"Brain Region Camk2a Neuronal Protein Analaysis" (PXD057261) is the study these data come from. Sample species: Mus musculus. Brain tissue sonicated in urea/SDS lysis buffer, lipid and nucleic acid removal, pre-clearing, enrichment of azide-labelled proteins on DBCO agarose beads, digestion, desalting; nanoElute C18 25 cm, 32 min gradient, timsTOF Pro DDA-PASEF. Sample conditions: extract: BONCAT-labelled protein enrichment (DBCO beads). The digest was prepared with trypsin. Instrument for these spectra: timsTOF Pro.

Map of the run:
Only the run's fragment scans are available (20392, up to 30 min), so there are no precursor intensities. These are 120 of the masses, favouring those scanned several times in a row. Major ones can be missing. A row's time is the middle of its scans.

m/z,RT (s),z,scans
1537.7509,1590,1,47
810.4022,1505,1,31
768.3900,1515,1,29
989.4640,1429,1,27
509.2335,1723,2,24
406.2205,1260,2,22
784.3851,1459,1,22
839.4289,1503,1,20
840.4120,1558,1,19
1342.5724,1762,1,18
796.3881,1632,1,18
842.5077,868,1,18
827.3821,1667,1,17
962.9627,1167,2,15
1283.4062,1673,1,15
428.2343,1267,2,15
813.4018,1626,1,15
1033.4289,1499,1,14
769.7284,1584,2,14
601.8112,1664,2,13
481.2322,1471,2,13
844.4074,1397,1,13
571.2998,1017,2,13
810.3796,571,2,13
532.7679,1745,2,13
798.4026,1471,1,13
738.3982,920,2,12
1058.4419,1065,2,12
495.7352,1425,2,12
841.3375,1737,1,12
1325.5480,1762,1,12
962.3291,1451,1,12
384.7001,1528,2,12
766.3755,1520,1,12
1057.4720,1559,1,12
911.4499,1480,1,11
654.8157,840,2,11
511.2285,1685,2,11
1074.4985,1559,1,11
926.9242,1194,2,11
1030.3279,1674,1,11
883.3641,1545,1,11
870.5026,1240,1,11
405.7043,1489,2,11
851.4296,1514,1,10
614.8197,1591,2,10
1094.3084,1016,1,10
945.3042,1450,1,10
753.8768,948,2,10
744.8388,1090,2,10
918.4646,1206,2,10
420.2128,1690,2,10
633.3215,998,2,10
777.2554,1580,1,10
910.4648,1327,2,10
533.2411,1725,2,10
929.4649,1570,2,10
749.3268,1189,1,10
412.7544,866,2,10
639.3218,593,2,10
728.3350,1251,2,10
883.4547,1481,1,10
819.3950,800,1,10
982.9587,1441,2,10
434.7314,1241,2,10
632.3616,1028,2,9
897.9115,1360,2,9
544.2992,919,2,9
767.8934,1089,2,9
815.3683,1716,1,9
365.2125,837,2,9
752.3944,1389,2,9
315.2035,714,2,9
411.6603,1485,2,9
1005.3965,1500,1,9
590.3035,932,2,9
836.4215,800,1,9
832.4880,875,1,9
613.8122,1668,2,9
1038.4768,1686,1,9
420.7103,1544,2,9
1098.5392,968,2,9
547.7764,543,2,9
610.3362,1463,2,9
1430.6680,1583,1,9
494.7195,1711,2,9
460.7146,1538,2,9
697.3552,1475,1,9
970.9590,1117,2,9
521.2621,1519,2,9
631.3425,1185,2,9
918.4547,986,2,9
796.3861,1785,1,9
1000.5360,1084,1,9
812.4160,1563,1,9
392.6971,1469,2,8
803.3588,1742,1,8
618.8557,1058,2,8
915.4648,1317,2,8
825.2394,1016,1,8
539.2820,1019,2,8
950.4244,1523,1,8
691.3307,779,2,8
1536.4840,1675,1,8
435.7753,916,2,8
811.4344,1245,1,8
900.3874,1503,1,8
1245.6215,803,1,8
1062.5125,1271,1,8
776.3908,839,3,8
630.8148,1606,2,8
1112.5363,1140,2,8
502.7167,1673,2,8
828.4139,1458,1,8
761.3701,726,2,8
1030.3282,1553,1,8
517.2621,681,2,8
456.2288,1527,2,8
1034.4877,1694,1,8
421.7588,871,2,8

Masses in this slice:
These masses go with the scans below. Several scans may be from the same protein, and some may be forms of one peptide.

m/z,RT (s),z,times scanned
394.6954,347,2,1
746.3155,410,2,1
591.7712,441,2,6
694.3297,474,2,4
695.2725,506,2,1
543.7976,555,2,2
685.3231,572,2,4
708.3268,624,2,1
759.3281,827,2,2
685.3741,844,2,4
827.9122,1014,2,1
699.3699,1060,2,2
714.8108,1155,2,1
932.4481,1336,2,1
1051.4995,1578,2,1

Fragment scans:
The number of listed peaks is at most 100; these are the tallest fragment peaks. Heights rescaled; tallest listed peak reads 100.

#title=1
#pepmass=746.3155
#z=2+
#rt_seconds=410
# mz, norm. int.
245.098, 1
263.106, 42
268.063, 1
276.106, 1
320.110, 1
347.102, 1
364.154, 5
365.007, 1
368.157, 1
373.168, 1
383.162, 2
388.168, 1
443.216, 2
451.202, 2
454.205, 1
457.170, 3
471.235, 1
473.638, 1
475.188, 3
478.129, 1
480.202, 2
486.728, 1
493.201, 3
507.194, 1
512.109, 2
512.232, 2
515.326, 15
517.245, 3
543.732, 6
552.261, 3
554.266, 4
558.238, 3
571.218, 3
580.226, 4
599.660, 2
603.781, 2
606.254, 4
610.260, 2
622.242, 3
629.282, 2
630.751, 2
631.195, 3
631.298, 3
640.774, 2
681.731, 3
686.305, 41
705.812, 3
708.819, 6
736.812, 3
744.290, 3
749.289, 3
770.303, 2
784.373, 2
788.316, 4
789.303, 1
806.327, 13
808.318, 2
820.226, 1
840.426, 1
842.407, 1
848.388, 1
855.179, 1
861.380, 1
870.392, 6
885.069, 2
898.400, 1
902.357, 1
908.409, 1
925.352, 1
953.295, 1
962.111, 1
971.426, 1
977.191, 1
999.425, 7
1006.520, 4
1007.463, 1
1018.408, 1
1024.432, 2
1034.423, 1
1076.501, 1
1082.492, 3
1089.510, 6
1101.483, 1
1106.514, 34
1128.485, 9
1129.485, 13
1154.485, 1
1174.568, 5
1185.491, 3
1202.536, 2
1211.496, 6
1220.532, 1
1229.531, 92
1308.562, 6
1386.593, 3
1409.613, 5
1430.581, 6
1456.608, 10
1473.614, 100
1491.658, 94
Suggested sequence: KGQEGGEPSEETPM[Oxidation]
Estimated confidence: 90%
Protein: P2Y purinoceptor 12 (P2ry12, Q9CPV9)
Peak identities:
245.098	y2-H2O
263.106	y2
364.154	y3
475.188	y4-H2O
493.201	y4
558.238	y5-CH4SO
606.254	b12-H2O²⁺
622.242	y5
686.305	b7
788.316	y7-H2O
806.327	y7
842.407	a9
870.392	b9
999.425	b10
1128.485	b11
1229.531	b12
1308.562	b13-H2O

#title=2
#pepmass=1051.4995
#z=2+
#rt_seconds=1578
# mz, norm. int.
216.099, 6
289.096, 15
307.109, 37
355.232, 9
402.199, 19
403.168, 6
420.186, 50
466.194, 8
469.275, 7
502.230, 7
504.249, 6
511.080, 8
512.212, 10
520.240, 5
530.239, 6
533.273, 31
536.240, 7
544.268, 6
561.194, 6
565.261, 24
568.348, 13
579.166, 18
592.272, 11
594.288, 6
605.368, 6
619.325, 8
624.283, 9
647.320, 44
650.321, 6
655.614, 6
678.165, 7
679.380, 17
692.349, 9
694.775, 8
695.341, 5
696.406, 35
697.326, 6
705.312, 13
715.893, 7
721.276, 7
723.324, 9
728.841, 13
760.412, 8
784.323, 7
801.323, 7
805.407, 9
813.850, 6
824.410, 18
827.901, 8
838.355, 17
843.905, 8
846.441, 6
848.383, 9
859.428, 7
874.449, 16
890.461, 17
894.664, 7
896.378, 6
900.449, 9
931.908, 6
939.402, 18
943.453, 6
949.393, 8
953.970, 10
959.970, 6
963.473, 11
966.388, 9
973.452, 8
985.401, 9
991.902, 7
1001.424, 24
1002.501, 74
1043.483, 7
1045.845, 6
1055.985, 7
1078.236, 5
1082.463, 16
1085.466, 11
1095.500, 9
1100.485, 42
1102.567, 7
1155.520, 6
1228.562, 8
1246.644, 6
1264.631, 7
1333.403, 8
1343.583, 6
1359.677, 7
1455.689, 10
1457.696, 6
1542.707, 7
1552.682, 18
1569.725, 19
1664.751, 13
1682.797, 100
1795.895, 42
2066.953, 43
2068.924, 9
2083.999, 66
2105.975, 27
Suggested sequence: VSNTYGTDYVQNLNLLQC[Carbamidomethyl]
Estimated confidence: 99%
Protein: NADH-ubiquinone oxidoreductase chain 4L (Mtnd4l, P03903)
Peak identities:
216.099	internal NT
289.096	y2-H2O
307.109	y2
355.232	internal LLQ
402.199	b4
403.168	y3-NH3
420.186	y3
466.194	internal SNTY
469.275	internal NLLQ
533.273	y4
565.261	b5
647.320	y5
695.341	a7
705.312	b7-H2O
723.324	b7
760.412	y6
838.355	b8
874.449	y7
1001.424	b9
1002.501	y8
1082.463	b10-H2O
1100.485	b10
1228.562	b11
1264.631	y10
1455.689	b13
1552.682	b14-NH3
1569.725	b14
1682.797	b15
1795.895	b16

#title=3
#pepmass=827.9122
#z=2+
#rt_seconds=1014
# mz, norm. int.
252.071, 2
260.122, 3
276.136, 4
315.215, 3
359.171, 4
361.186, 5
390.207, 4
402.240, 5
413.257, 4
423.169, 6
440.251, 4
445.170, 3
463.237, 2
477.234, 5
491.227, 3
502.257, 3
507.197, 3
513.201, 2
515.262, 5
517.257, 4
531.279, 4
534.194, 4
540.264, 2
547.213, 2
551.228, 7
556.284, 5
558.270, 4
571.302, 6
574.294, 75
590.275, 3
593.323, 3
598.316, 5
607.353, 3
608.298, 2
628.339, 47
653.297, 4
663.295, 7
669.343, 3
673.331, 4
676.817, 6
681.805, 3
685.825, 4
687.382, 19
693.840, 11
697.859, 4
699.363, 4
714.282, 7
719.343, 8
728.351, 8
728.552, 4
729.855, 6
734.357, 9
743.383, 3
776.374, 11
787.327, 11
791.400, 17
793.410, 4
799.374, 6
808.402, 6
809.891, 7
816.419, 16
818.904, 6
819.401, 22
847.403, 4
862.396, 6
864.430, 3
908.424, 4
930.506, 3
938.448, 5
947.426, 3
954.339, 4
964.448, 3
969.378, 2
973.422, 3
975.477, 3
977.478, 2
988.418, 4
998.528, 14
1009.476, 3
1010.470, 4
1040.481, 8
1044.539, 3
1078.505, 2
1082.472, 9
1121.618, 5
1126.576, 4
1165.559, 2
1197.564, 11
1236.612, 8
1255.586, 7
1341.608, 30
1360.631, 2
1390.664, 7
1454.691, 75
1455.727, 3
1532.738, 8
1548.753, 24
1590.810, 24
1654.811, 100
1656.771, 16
Suggested sequence: not identified

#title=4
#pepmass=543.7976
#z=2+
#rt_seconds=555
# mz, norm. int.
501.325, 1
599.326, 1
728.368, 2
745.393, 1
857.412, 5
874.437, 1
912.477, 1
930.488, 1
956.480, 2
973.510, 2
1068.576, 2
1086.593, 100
Suggested sequence: LVEEDRIGR
Estimated confidence: 90%
Protein: Proline-rich transmembrane protein 2 (Prrt2, E9PUL5)
Peak identities:
501.325	y4
599.326	y5-NH3
728.368	y6-NH3
745.393	y6
857.412	y7-NH3
874.437	y7
912.477	b8
956.480	y8-NH3
973.510	y8
1086.593	p

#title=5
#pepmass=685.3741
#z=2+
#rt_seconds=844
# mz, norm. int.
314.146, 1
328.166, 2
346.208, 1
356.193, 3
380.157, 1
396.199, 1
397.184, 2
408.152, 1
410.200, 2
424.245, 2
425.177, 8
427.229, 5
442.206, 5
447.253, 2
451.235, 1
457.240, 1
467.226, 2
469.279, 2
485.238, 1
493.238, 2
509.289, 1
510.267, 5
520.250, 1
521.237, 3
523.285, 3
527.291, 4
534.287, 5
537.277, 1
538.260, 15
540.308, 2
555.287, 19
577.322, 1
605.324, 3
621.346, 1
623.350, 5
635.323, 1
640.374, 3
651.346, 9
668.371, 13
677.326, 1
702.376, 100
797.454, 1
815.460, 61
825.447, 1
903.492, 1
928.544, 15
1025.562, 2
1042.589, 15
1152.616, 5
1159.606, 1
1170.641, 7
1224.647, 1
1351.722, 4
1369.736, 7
Suggested sequence: GAAQNIIPASTGAAK
Estimated confidence: 99%
Protein: Glyceraldehyde-3-phosphate dehydrogenase (Gapdh, P16858)
Peak identities:
314.146	internal AQN
346.208	y4
356.193	internal QNI
425.177	b5-NH3
427.229	internal AQNI
442.206	b5
447.253	y5
469.279	internal QNII
485.238	internal PASTGA
527.291	a6
534.287	y6
537.277	b6-H2O
538.260	b6-NH3
555.287	b6
605.324	y7
621.346	y13²⁺
640.374	a7
651.346	b7-NH3
668.371	b7
702.376	y8
797.454	y9-H2O
815.460	y9
928.544	y10
1025.562	y11-NH3
1042.589	y11
1170.641	y12
1224.647	y13-NH3
1369.736	p

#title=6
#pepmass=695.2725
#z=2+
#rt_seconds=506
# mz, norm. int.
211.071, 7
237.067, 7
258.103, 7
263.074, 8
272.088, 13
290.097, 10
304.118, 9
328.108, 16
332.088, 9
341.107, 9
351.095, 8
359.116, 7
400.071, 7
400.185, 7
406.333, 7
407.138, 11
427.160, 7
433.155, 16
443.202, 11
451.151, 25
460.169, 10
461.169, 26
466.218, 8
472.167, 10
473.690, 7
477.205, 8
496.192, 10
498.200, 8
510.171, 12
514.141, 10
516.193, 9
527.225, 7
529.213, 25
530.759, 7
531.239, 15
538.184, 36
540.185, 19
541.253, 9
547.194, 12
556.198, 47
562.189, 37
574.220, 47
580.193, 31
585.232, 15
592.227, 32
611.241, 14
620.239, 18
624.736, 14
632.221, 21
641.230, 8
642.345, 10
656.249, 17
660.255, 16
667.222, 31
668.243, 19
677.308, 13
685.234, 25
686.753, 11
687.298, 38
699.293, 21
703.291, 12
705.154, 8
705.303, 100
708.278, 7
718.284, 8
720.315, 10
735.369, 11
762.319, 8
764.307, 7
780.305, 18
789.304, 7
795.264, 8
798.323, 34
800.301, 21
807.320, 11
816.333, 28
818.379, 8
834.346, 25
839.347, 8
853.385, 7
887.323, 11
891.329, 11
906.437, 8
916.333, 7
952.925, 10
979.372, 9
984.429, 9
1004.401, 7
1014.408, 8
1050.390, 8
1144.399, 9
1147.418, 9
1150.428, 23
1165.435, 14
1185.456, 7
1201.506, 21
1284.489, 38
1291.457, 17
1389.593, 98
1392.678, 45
Suggested sequence: DSSSTNLESM[Oxidation]DTS
Estimated confidence: 90%
Protein: Cullin-associated NEDD8-dissociated protein 1 (Cand1, Q6ZQ38)
Peak identities:
272.088	b3-H2O
290.097	b3
304.118	y3-H2O
359.116	b4-H2O
451.151	y4-H2O
460.169	b5-H2O
538.184	y5-H2O
556.198	y5
574.220	b6-H2O
592.227	b6
667.222	y6-H2O
677.308	a7
685.234	y6
686.753	p-NH3²⁺
687.298	b7-H2O
705.303	b7
780.305	y7-H2O
798.323	y7
816.333	b8-H2O
834.346	b8
1050.390	b10-H2O
1165.435	b11-H2O
1284.489	b12

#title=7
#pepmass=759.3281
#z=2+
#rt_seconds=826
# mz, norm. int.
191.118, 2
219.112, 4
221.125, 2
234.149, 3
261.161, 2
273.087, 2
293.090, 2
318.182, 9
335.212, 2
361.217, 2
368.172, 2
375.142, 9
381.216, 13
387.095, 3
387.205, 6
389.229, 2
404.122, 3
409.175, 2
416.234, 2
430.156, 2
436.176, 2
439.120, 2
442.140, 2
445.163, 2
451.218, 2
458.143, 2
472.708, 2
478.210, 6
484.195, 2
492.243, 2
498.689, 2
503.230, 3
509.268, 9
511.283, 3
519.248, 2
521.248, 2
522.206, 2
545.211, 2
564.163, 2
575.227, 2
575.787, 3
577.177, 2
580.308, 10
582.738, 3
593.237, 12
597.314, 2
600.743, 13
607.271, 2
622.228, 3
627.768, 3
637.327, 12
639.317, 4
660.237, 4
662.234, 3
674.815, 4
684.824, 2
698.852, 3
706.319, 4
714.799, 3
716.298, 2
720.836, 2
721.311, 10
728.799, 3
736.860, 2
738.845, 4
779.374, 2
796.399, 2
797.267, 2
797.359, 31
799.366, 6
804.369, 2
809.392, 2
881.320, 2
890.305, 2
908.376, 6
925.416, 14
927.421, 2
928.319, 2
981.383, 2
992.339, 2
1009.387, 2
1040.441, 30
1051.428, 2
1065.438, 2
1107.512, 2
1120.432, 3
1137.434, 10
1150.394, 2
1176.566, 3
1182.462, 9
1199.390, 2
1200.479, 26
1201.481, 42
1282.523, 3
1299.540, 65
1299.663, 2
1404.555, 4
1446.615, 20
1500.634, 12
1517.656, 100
Suggested sequence: AFVC[Carbamidomethyl]DQC[Carbamidomethyl]GAQFSK
Estimated confidence: 99%
Protein: Zinc finger and BTB domain containing 16 (Zbtb16, Q3UQ17)
Peak identities:
191.118	a2
219.112	b2
234.149	y2
318.182	b3
381.216	y3
404.122	internal C[Carbamidomethyl]DQ
478.210	b4
492.243	y4-NH3
509.268	y4
575.227	b5-H2O
580.308	y5
593.237	b5
600.743	y10²⁺
637.327	y6
714.799	y12-H2O²⁺
721.311	b6
797.359	y7
881.320	b7
908.376	y8-NH3
925.416	y8
981.383	a9
1009.387	b9
1040.441	y9
1120.432	b10-NH3
1137.434	b10
1182.462	y10-H2O
1200.479	y10
1282.523	y11-NH3
1299.540	y11
1446.615	y12
1517.656	p

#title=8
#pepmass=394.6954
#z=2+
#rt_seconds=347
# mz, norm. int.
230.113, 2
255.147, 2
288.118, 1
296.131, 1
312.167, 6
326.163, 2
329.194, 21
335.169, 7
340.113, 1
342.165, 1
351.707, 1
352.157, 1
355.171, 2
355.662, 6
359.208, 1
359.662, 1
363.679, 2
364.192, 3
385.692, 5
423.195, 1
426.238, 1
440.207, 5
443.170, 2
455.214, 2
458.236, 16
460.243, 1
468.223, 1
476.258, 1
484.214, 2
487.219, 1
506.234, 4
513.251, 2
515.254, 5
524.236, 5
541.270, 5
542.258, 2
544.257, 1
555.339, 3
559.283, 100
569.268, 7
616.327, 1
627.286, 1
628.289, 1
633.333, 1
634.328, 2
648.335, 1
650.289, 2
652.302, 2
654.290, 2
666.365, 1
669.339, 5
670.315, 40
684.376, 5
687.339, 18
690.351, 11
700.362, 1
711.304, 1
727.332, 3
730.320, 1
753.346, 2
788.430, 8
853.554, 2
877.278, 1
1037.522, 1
Suggested sequence: TQTEGPR
Estimated confidence: 99%
Protein: Proline-rich transmembrane protein 2 (Prrt2, E9PUL5)
Peak identities:
230.113	b2
255.147	y2-NH3
288.118	internal TEG
312.167	y3-NH3
329.194	y3
335.169	y6-H2O²⁺
385.692	p-H2O²⁺
458.236	y4
541.270	y5-H2O
542.258	y5-NH3
559.283	y5
670.315	y6-NH3
687.339	y6

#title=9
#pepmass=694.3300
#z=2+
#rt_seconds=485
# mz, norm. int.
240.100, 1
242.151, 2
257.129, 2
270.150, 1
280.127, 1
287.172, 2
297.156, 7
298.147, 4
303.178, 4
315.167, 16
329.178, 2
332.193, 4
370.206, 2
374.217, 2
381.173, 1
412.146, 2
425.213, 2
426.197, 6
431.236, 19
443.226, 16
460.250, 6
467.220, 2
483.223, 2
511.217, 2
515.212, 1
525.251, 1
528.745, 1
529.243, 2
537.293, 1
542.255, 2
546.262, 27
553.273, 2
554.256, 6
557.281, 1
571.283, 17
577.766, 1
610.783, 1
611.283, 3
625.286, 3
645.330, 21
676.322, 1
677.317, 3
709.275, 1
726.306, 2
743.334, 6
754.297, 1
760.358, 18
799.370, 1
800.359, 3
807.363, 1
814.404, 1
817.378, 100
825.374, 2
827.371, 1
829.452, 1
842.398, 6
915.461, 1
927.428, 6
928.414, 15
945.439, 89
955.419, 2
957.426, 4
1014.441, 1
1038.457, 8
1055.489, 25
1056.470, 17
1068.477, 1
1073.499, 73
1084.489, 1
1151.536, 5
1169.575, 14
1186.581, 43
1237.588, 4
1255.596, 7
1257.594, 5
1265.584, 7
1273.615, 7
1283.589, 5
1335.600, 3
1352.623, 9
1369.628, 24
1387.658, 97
Suggested sequence: NSLQQGDVDGAQR
Estimated confidence: 99%
Protein: Proline-rich transmembrane protein 2 (Prrt2, E9PUL5)
Peak identities:
242.151	internal LQ
287.172	a3
297.156	b3-H2O
303.178	y2
315.167	b3
370.206	internal LQQ
374.217	y3
425.213	b4-H2O
426.197	b4-NH3
431.236	y4
443.226	b4
528.745	y10-NH3²⁺
529.243	y5-NH3
546.262	y5
553.273	b5-H2O
554.256	b5-NH3
571.283	b5
611.283	b6-NH3
645.330	y6
726.306	b7-NH3
743.334	b7
760.358	y7
799.370	y8-H2O
800.359	y8-NH3
814.404	a8
817.378	y8
825.374	b8-NH3
842.398	b8
927.428	y9-H2O
928.414	y9-NH3
945.439	y9
957.426	b9
1014.441	b10
1055.489	y10-H2O
1056.470	y10-NH3
1073.499	y10
1186.581	y11
1255.596	y12-H2O
1273.615	y12
1387.658	p

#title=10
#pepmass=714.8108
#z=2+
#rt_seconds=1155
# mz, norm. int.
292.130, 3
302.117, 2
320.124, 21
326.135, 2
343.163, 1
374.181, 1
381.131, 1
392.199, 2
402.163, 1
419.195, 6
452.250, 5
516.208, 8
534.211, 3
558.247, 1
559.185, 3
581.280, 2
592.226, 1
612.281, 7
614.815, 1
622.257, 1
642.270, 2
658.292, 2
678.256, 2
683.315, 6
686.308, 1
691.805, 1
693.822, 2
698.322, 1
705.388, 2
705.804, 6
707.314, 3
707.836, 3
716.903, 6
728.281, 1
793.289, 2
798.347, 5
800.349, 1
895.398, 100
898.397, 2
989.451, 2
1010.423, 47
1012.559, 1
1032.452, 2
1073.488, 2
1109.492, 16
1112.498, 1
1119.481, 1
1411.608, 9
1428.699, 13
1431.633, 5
Suggested sequence: [Formyl]-YQVDPDAC[Carbamidomethyl]FSAK
Estimated confidence: 70%
Protein: Non-selective voltage-gated ion channel VDAC1 (Vdac1, Q60932), if the peptide is right
Peak identities:
292.130	a2
302.117	b2-H2O
320.124	b2
343.163	internal QVD
402.163	b3-NH3
419.195	b3
452.250	y4
516.208	b4-H2O
612.281	y5
678.256	internal PDAC[Carbamidomethyl]FS
683.315	y6
705.804	p-H2O²⁺
728.281	b6-H2O
798.347	y7
895.398	y8
1010.423	y9
1109.492	y10

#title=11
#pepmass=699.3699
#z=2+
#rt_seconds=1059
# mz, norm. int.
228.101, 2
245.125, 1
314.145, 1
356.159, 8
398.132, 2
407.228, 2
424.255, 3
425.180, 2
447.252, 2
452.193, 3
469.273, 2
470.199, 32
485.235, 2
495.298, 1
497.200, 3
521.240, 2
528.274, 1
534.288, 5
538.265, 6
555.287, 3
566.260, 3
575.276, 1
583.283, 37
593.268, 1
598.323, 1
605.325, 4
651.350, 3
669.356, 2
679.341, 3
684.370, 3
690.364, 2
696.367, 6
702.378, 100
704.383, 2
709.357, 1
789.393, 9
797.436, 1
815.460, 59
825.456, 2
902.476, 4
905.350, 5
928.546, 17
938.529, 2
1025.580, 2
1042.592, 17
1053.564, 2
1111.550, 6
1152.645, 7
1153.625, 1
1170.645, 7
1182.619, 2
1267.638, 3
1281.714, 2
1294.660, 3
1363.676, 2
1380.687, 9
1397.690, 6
Against scan 5, this peptide measures about 27.99 Da heavier. Shared peaks include that scan's y5, y6, y7, y8, y9, y10, y11 and y12. Moved by the same mass: scan 5's b5 to 470.199, b6 to 583.283, b7 to 696.367.
Suggested sequence: [Formyl]-GAAQNIIPASTGAAK
Estimated confidence: 85%
Protein: Glyceraldehyde-3-phosphate dehydrogenase (Gapdh, P16858)
Peak identities:
228.101	b3
314.145	internal AQN
356.159	b4
447.252	y5
452.193	b5-H2O
469.273	internal QNII
470.199	b5
485.235	internal PASTGA
534.288	y6
555.287	a6
566.260	b6-NH3
583.283	b6
605.325	y7
679.341	b7-NH3
684.370	y8-H2O
690.364	p-H2O²⁺
696.367	b7
702.378	y8
815.460	y9
928.546	y10
1042.592	y11
1152.645	y12-H2O
1153.625	y12-NH3
1170.645	y12

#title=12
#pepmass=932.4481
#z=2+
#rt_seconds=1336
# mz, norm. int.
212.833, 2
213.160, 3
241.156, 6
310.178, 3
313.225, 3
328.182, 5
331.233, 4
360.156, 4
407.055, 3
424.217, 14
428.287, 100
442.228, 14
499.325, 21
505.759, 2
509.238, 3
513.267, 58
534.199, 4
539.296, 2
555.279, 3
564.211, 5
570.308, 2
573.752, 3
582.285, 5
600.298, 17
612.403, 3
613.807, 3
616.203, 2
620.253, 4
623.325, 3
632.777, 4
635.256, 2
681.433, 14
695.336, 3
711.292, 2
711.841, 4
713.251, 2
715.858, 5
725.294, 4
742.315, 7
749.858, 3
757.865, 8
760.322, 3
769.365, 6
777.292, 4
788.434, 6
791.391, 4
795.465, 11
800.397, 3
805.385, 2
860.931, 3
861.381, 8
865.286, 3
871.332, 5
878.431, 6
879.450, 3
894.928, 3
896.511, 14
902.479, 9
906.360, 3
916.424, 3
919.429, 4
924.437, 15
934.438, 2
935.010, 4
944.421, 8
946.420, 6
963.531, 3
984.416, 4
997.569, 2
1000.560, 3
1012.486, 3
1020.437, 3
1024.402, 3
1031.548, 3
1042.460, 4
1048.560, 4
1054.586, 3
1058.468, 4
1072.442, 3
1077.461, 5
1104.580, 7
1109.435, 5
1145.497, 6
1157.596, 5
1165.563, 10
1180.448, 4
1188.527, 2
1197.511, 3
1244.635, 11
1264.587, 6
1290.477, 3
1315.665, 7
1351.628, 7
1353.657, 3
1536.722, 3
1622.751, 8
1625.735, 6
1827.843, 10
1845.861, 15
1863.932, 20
Suggested sequence: [Formyl]-IVSNASC[Carbamidomethyl]TTNC[Carbamidomethyl]LSPLAK
Estimated confidence: 90%
Protein: a variant or close relative of Glyceraldehyde-3-phosphate dehydrogenase (Gapdh, P16858)
Peak identities:
213.160	a2
241.156	b2
310.178	b3-H2O
313.225	y3-H2O
328.182	b3
331.233	y3
424.217	b4-H2O
428.287	y4
442.228	b4
513.267	b5
582.285	b6-H2O
600.298	b6
711.841	y13²⁺
742.315	b7-H2O
760.322	b7
788.434	y7
861.381	b8
902.479	y8
944.421	b9-H2O
1058.468	b10-H2O
1104.580	y10
1264.587	y11
1351.628	y12
1536.722	y14

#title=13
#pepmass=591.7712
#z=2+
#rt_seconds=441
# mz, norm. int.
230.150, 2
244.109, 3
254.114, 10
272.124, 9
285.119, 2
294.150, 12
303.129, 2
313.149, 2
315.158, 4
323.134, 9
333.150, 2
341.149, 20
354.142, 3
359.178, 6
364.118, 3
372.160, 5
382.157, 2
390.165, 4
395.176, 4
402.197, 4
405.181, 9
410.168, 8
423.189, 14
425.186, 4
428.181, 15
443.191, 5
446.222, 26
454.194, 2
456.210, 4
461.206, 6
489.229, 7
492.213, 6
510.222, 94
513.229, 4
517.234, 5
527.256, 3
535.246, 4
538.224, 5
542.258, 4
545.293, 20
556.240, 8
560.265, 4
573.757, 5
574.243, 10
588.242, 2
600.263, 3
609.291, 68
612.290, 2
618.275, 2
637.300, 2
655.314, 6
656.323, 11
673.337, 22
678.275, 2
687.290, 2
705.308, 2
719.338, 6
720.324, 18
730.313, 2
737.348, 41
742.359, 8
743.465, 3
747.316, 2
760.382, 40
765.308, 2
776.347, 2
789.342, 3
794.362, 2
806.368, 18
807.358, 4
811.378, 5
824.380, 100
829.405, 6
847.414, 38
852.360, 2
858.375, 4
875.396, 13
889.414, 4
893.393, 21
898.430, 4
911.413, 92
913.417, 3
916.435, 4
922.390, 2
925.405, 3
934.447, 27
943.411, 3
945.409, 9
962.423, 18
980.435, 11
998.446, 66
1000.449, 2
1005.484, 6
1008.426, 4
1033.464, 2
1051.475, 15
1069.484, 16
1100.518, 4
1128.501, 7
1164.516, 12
Suggested sequence: [Acetyl]-AASSSQVSEM[Oxidation]K
Estimated confidence: 99%
Protein: Proline-rich transmembrane protein 2 (Prrt2, E9PUL5)
Peak identities:
230.150	y2-CH4SO
254.114	b3-H2O
272.124	b3
285.119	internal SSQ-H2O
294.150	y2
303.129	internal SSQ
341.149	b4-H2O
364.118	internal SEM[Oxidation]
402.197	internal SSQV
405.181	y3-H2O
423.189	y3
428.181	b5-H2O
446.222	y4-CH4SO
456.210	y8²⁺
492.213	y4-H2O
510.222	y4
535.246	y10²⁺
545.293	y5-CH4SO
556.240	b6-H2O
574.243	b6
609.291	y5
719.338	y6-H2O
720.324	y6-NH3
737.348	y6
760.382	y7-CH4SO
806.368	y7-H2O
807.358	y7-NH3
824.380	y7
847.414	y8-CH4SO
911.413	y8
934.447	y9-CH4SO
980.435	y9-H2O
998.446	y9
1005.484	y10-CH4SO
1051.475	y10-H2O
1069.484	y10

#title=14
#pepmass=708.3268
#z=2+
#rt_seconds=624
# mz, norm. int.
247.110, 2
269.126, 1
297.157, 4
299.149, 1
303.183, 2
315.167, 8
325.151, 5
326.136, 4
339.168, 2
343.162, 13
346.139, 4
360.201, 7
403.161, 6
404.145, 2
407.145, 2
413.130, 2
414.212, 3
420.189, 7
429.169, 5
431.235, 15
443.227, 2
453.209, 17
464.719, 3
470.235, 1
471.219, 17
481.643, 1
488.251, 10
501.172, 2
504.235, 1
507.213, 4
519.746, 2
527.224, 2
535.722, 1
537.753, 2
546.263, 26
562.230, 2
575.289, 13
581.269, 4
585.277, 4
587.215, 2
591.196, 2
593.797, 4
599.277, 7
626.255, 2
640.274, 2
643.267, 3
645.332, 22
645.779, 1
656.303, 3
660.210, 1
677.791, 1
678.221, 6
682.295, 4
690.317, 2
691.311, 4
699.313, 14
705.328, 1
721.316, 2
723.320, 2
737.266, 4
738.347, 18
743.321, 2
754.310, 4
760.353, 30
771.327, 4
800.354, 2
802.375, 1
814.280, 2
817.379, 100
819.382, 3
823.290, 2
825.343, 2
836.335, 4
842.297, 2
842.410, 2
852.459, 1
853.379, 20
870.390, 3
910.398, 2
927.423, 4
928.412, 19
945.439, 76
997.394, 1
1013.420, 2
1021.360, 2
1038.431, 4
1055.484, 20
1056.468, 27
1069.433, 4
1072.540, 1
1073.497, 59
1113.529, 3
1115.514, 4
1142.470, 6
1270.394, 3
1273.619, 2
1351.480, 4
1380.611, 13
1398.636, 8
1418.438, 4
Relative to scan 9, the neutral mass is about 27.99 Da heavier. Recurring here: scan 9's y4, y5, y6, y7, y8, y9, y10 and y12. Moved by the same mass: scan 9's b3 to 343.162, b4 to 471.219, b5 to 599.277, b7 to 771.327, b8 to 870.390.
Suggested sequence: [Formyl]-NSLQQGDVDGAQR
Estimated confidence: 85%
Protein: Proline-rich transmembrane protein 2 (Prrt2, E9PUL5)
Peak identities:
303.183	y2
315.167	a3
325.151	b3-H2O
326.136	b3-NH3
343.162	b3
414.212	y4-NH3
431.235	y4
443.227	a4
453.209	b4-H2O
471.219	b4
546.263	y5
581.269	b5-H2O
585.277	y11-NH3²⁺
593.797	y11²⁺
599.277	b5
645.332	y6
656.303	b6
699.313	p-H2O²⁺
743.321	y7-NH3
754.310	b7-NH3
760.353	y7
771.327	b7
800.354	y8-NH3
817.379	y8
853.379	b8-NH3
870.390	b8
927.423	y9-H2O
928.412	y9-NH3
945.439	y9
1055.484	y10-H2O
1056.468	y10-NH3
1073.497	y10
1273.619	y12

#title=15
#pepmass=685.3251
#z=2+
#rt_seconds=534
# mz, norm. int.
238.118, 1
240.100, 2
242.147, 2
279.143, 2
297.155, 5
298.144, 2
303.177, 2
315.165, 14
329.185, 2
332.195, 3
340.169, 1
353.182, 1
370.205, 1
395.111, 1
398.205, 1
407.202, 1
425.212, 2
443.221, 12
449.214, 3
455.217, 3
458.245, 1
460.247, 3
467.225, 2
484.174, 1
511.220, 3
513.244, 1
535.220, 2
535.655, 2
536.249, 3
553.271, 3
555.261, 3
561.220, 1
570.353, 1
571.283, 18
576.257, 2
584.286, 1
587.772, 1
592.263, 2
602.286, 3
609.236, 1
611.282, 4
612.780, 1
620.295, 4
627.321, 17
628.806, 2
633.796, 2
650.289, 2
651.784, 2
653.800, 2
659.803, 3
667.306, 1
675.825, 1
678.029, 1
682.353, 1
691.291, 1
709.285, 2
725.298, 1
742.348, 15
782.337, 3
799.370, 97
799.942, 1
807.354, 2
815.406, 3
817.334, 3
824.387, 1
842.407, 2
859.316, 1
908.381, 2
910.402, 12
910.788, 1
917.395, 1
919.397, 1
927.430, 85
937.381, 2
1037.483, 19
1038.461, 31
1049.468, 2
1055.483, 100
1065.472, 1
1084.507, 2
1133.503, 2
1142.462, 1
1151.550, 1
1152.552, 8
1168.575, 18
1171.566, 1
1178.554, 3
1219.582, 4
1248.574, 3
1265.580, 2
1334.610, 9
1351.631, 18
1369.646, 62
Relative to scan 9, this peptide measures about 18.01 Da lighter. The peaks in common include that scan's b3, b4, b5, b8 and y2. Moved by the same mass: scan 9's y6 to 627.321, y7 to 742.348, y8 to 799.370, y9 to 927.430, y10 to 1055.483.
Suggested sequence: NSLQQGDVD[Dehydrated]GAQR
Estimated confidence: 85%
Protein: Proline-rich transmembrane protein 2 (Prrt2, E9PUL5)
Peak identities:
297.155	b3-H2O
298.144	b3-NH3
303.177	y2
315.165	b3
425.212	b4-H2O
443.221	b4
455.217	y9-H2O²⁺
511.220	y5-NH3
553.271	b5-H2O
571.283	b5
611.282	b6-NH3
627.321	y6
742.348	y7
782.337	y8-NH3
799.370	y8
824.387	b8-H2O
842.407	b8
910.402	y9-NH3
927.430	y9
1037.483	y10-H2O
1038.461	y10-NH3
1049.468	b11-H2O
1055.483	y10
1151.550	y11-NH3
1168.575	y11
1369.646	p

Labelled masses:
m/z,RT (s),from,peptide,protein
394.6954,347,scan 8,TQTEGPR,Prrt2
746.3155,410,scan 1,KGQEGGEPSEETPM[Oxidation],P2ry12
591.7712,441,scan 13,[Acetyl]-AASSSQVSEM[Oxidation]K,Prrt2
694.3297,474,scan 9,NSLQQGDVDGAQR,Prrt2
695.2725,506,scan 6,DSSSTNLESM[Oxidation]DTS,Cand1
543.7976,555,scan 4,LVEEDRIGR,Prrt2
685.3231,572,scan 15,NSLQQGDVD[Dehydrated]GAQR,Prrt2
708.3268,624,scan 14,[Formyl]-NSLQQGDVDGAQR,Prrt2
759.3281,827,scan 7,AFVC[Carbamidomethyl]DQC[Carbamidomethyl]GAQFSK,Zbtb16
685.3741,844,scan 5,GAAQNIIPASTGAAK,Gapdh
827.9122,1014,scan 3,unknown,-
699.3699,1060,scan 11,[Formyl]-GAAQNIIPASTGAAK,Gapdh
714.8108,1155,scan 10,[Formyl]-YQVDPDAC[Carbamidomethyl]FSAK (uncertain),"Vdac1, if the peptide is right"
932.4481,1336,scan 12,[Formyl]-IVSNASC[Carbamidomethyl]TTNC[Carbamidomethyl]LSPLAK,a variant or close relative of Gapdh
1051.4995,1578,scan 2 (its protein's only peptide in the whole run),VSNTYGTDYVQNLNLLQC[Carbamidomethyl],Mtnd4l (rests on one peptide)

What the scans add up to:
- Scans 4, 8, 9, 13, 14 and 15: 4 peptides of Proline-rich transmembrane protein 2 (Prrt2, E9PUL5). These scans cover residues 2-12, 20-26, 228-236 and 302-314 of its 346 residues.
- Scans 5, 11 and 12: 2 peptides of Glyceraldehyde-3-phosphate dehydrogenase (Gapdh, P16858) or of its close relatives.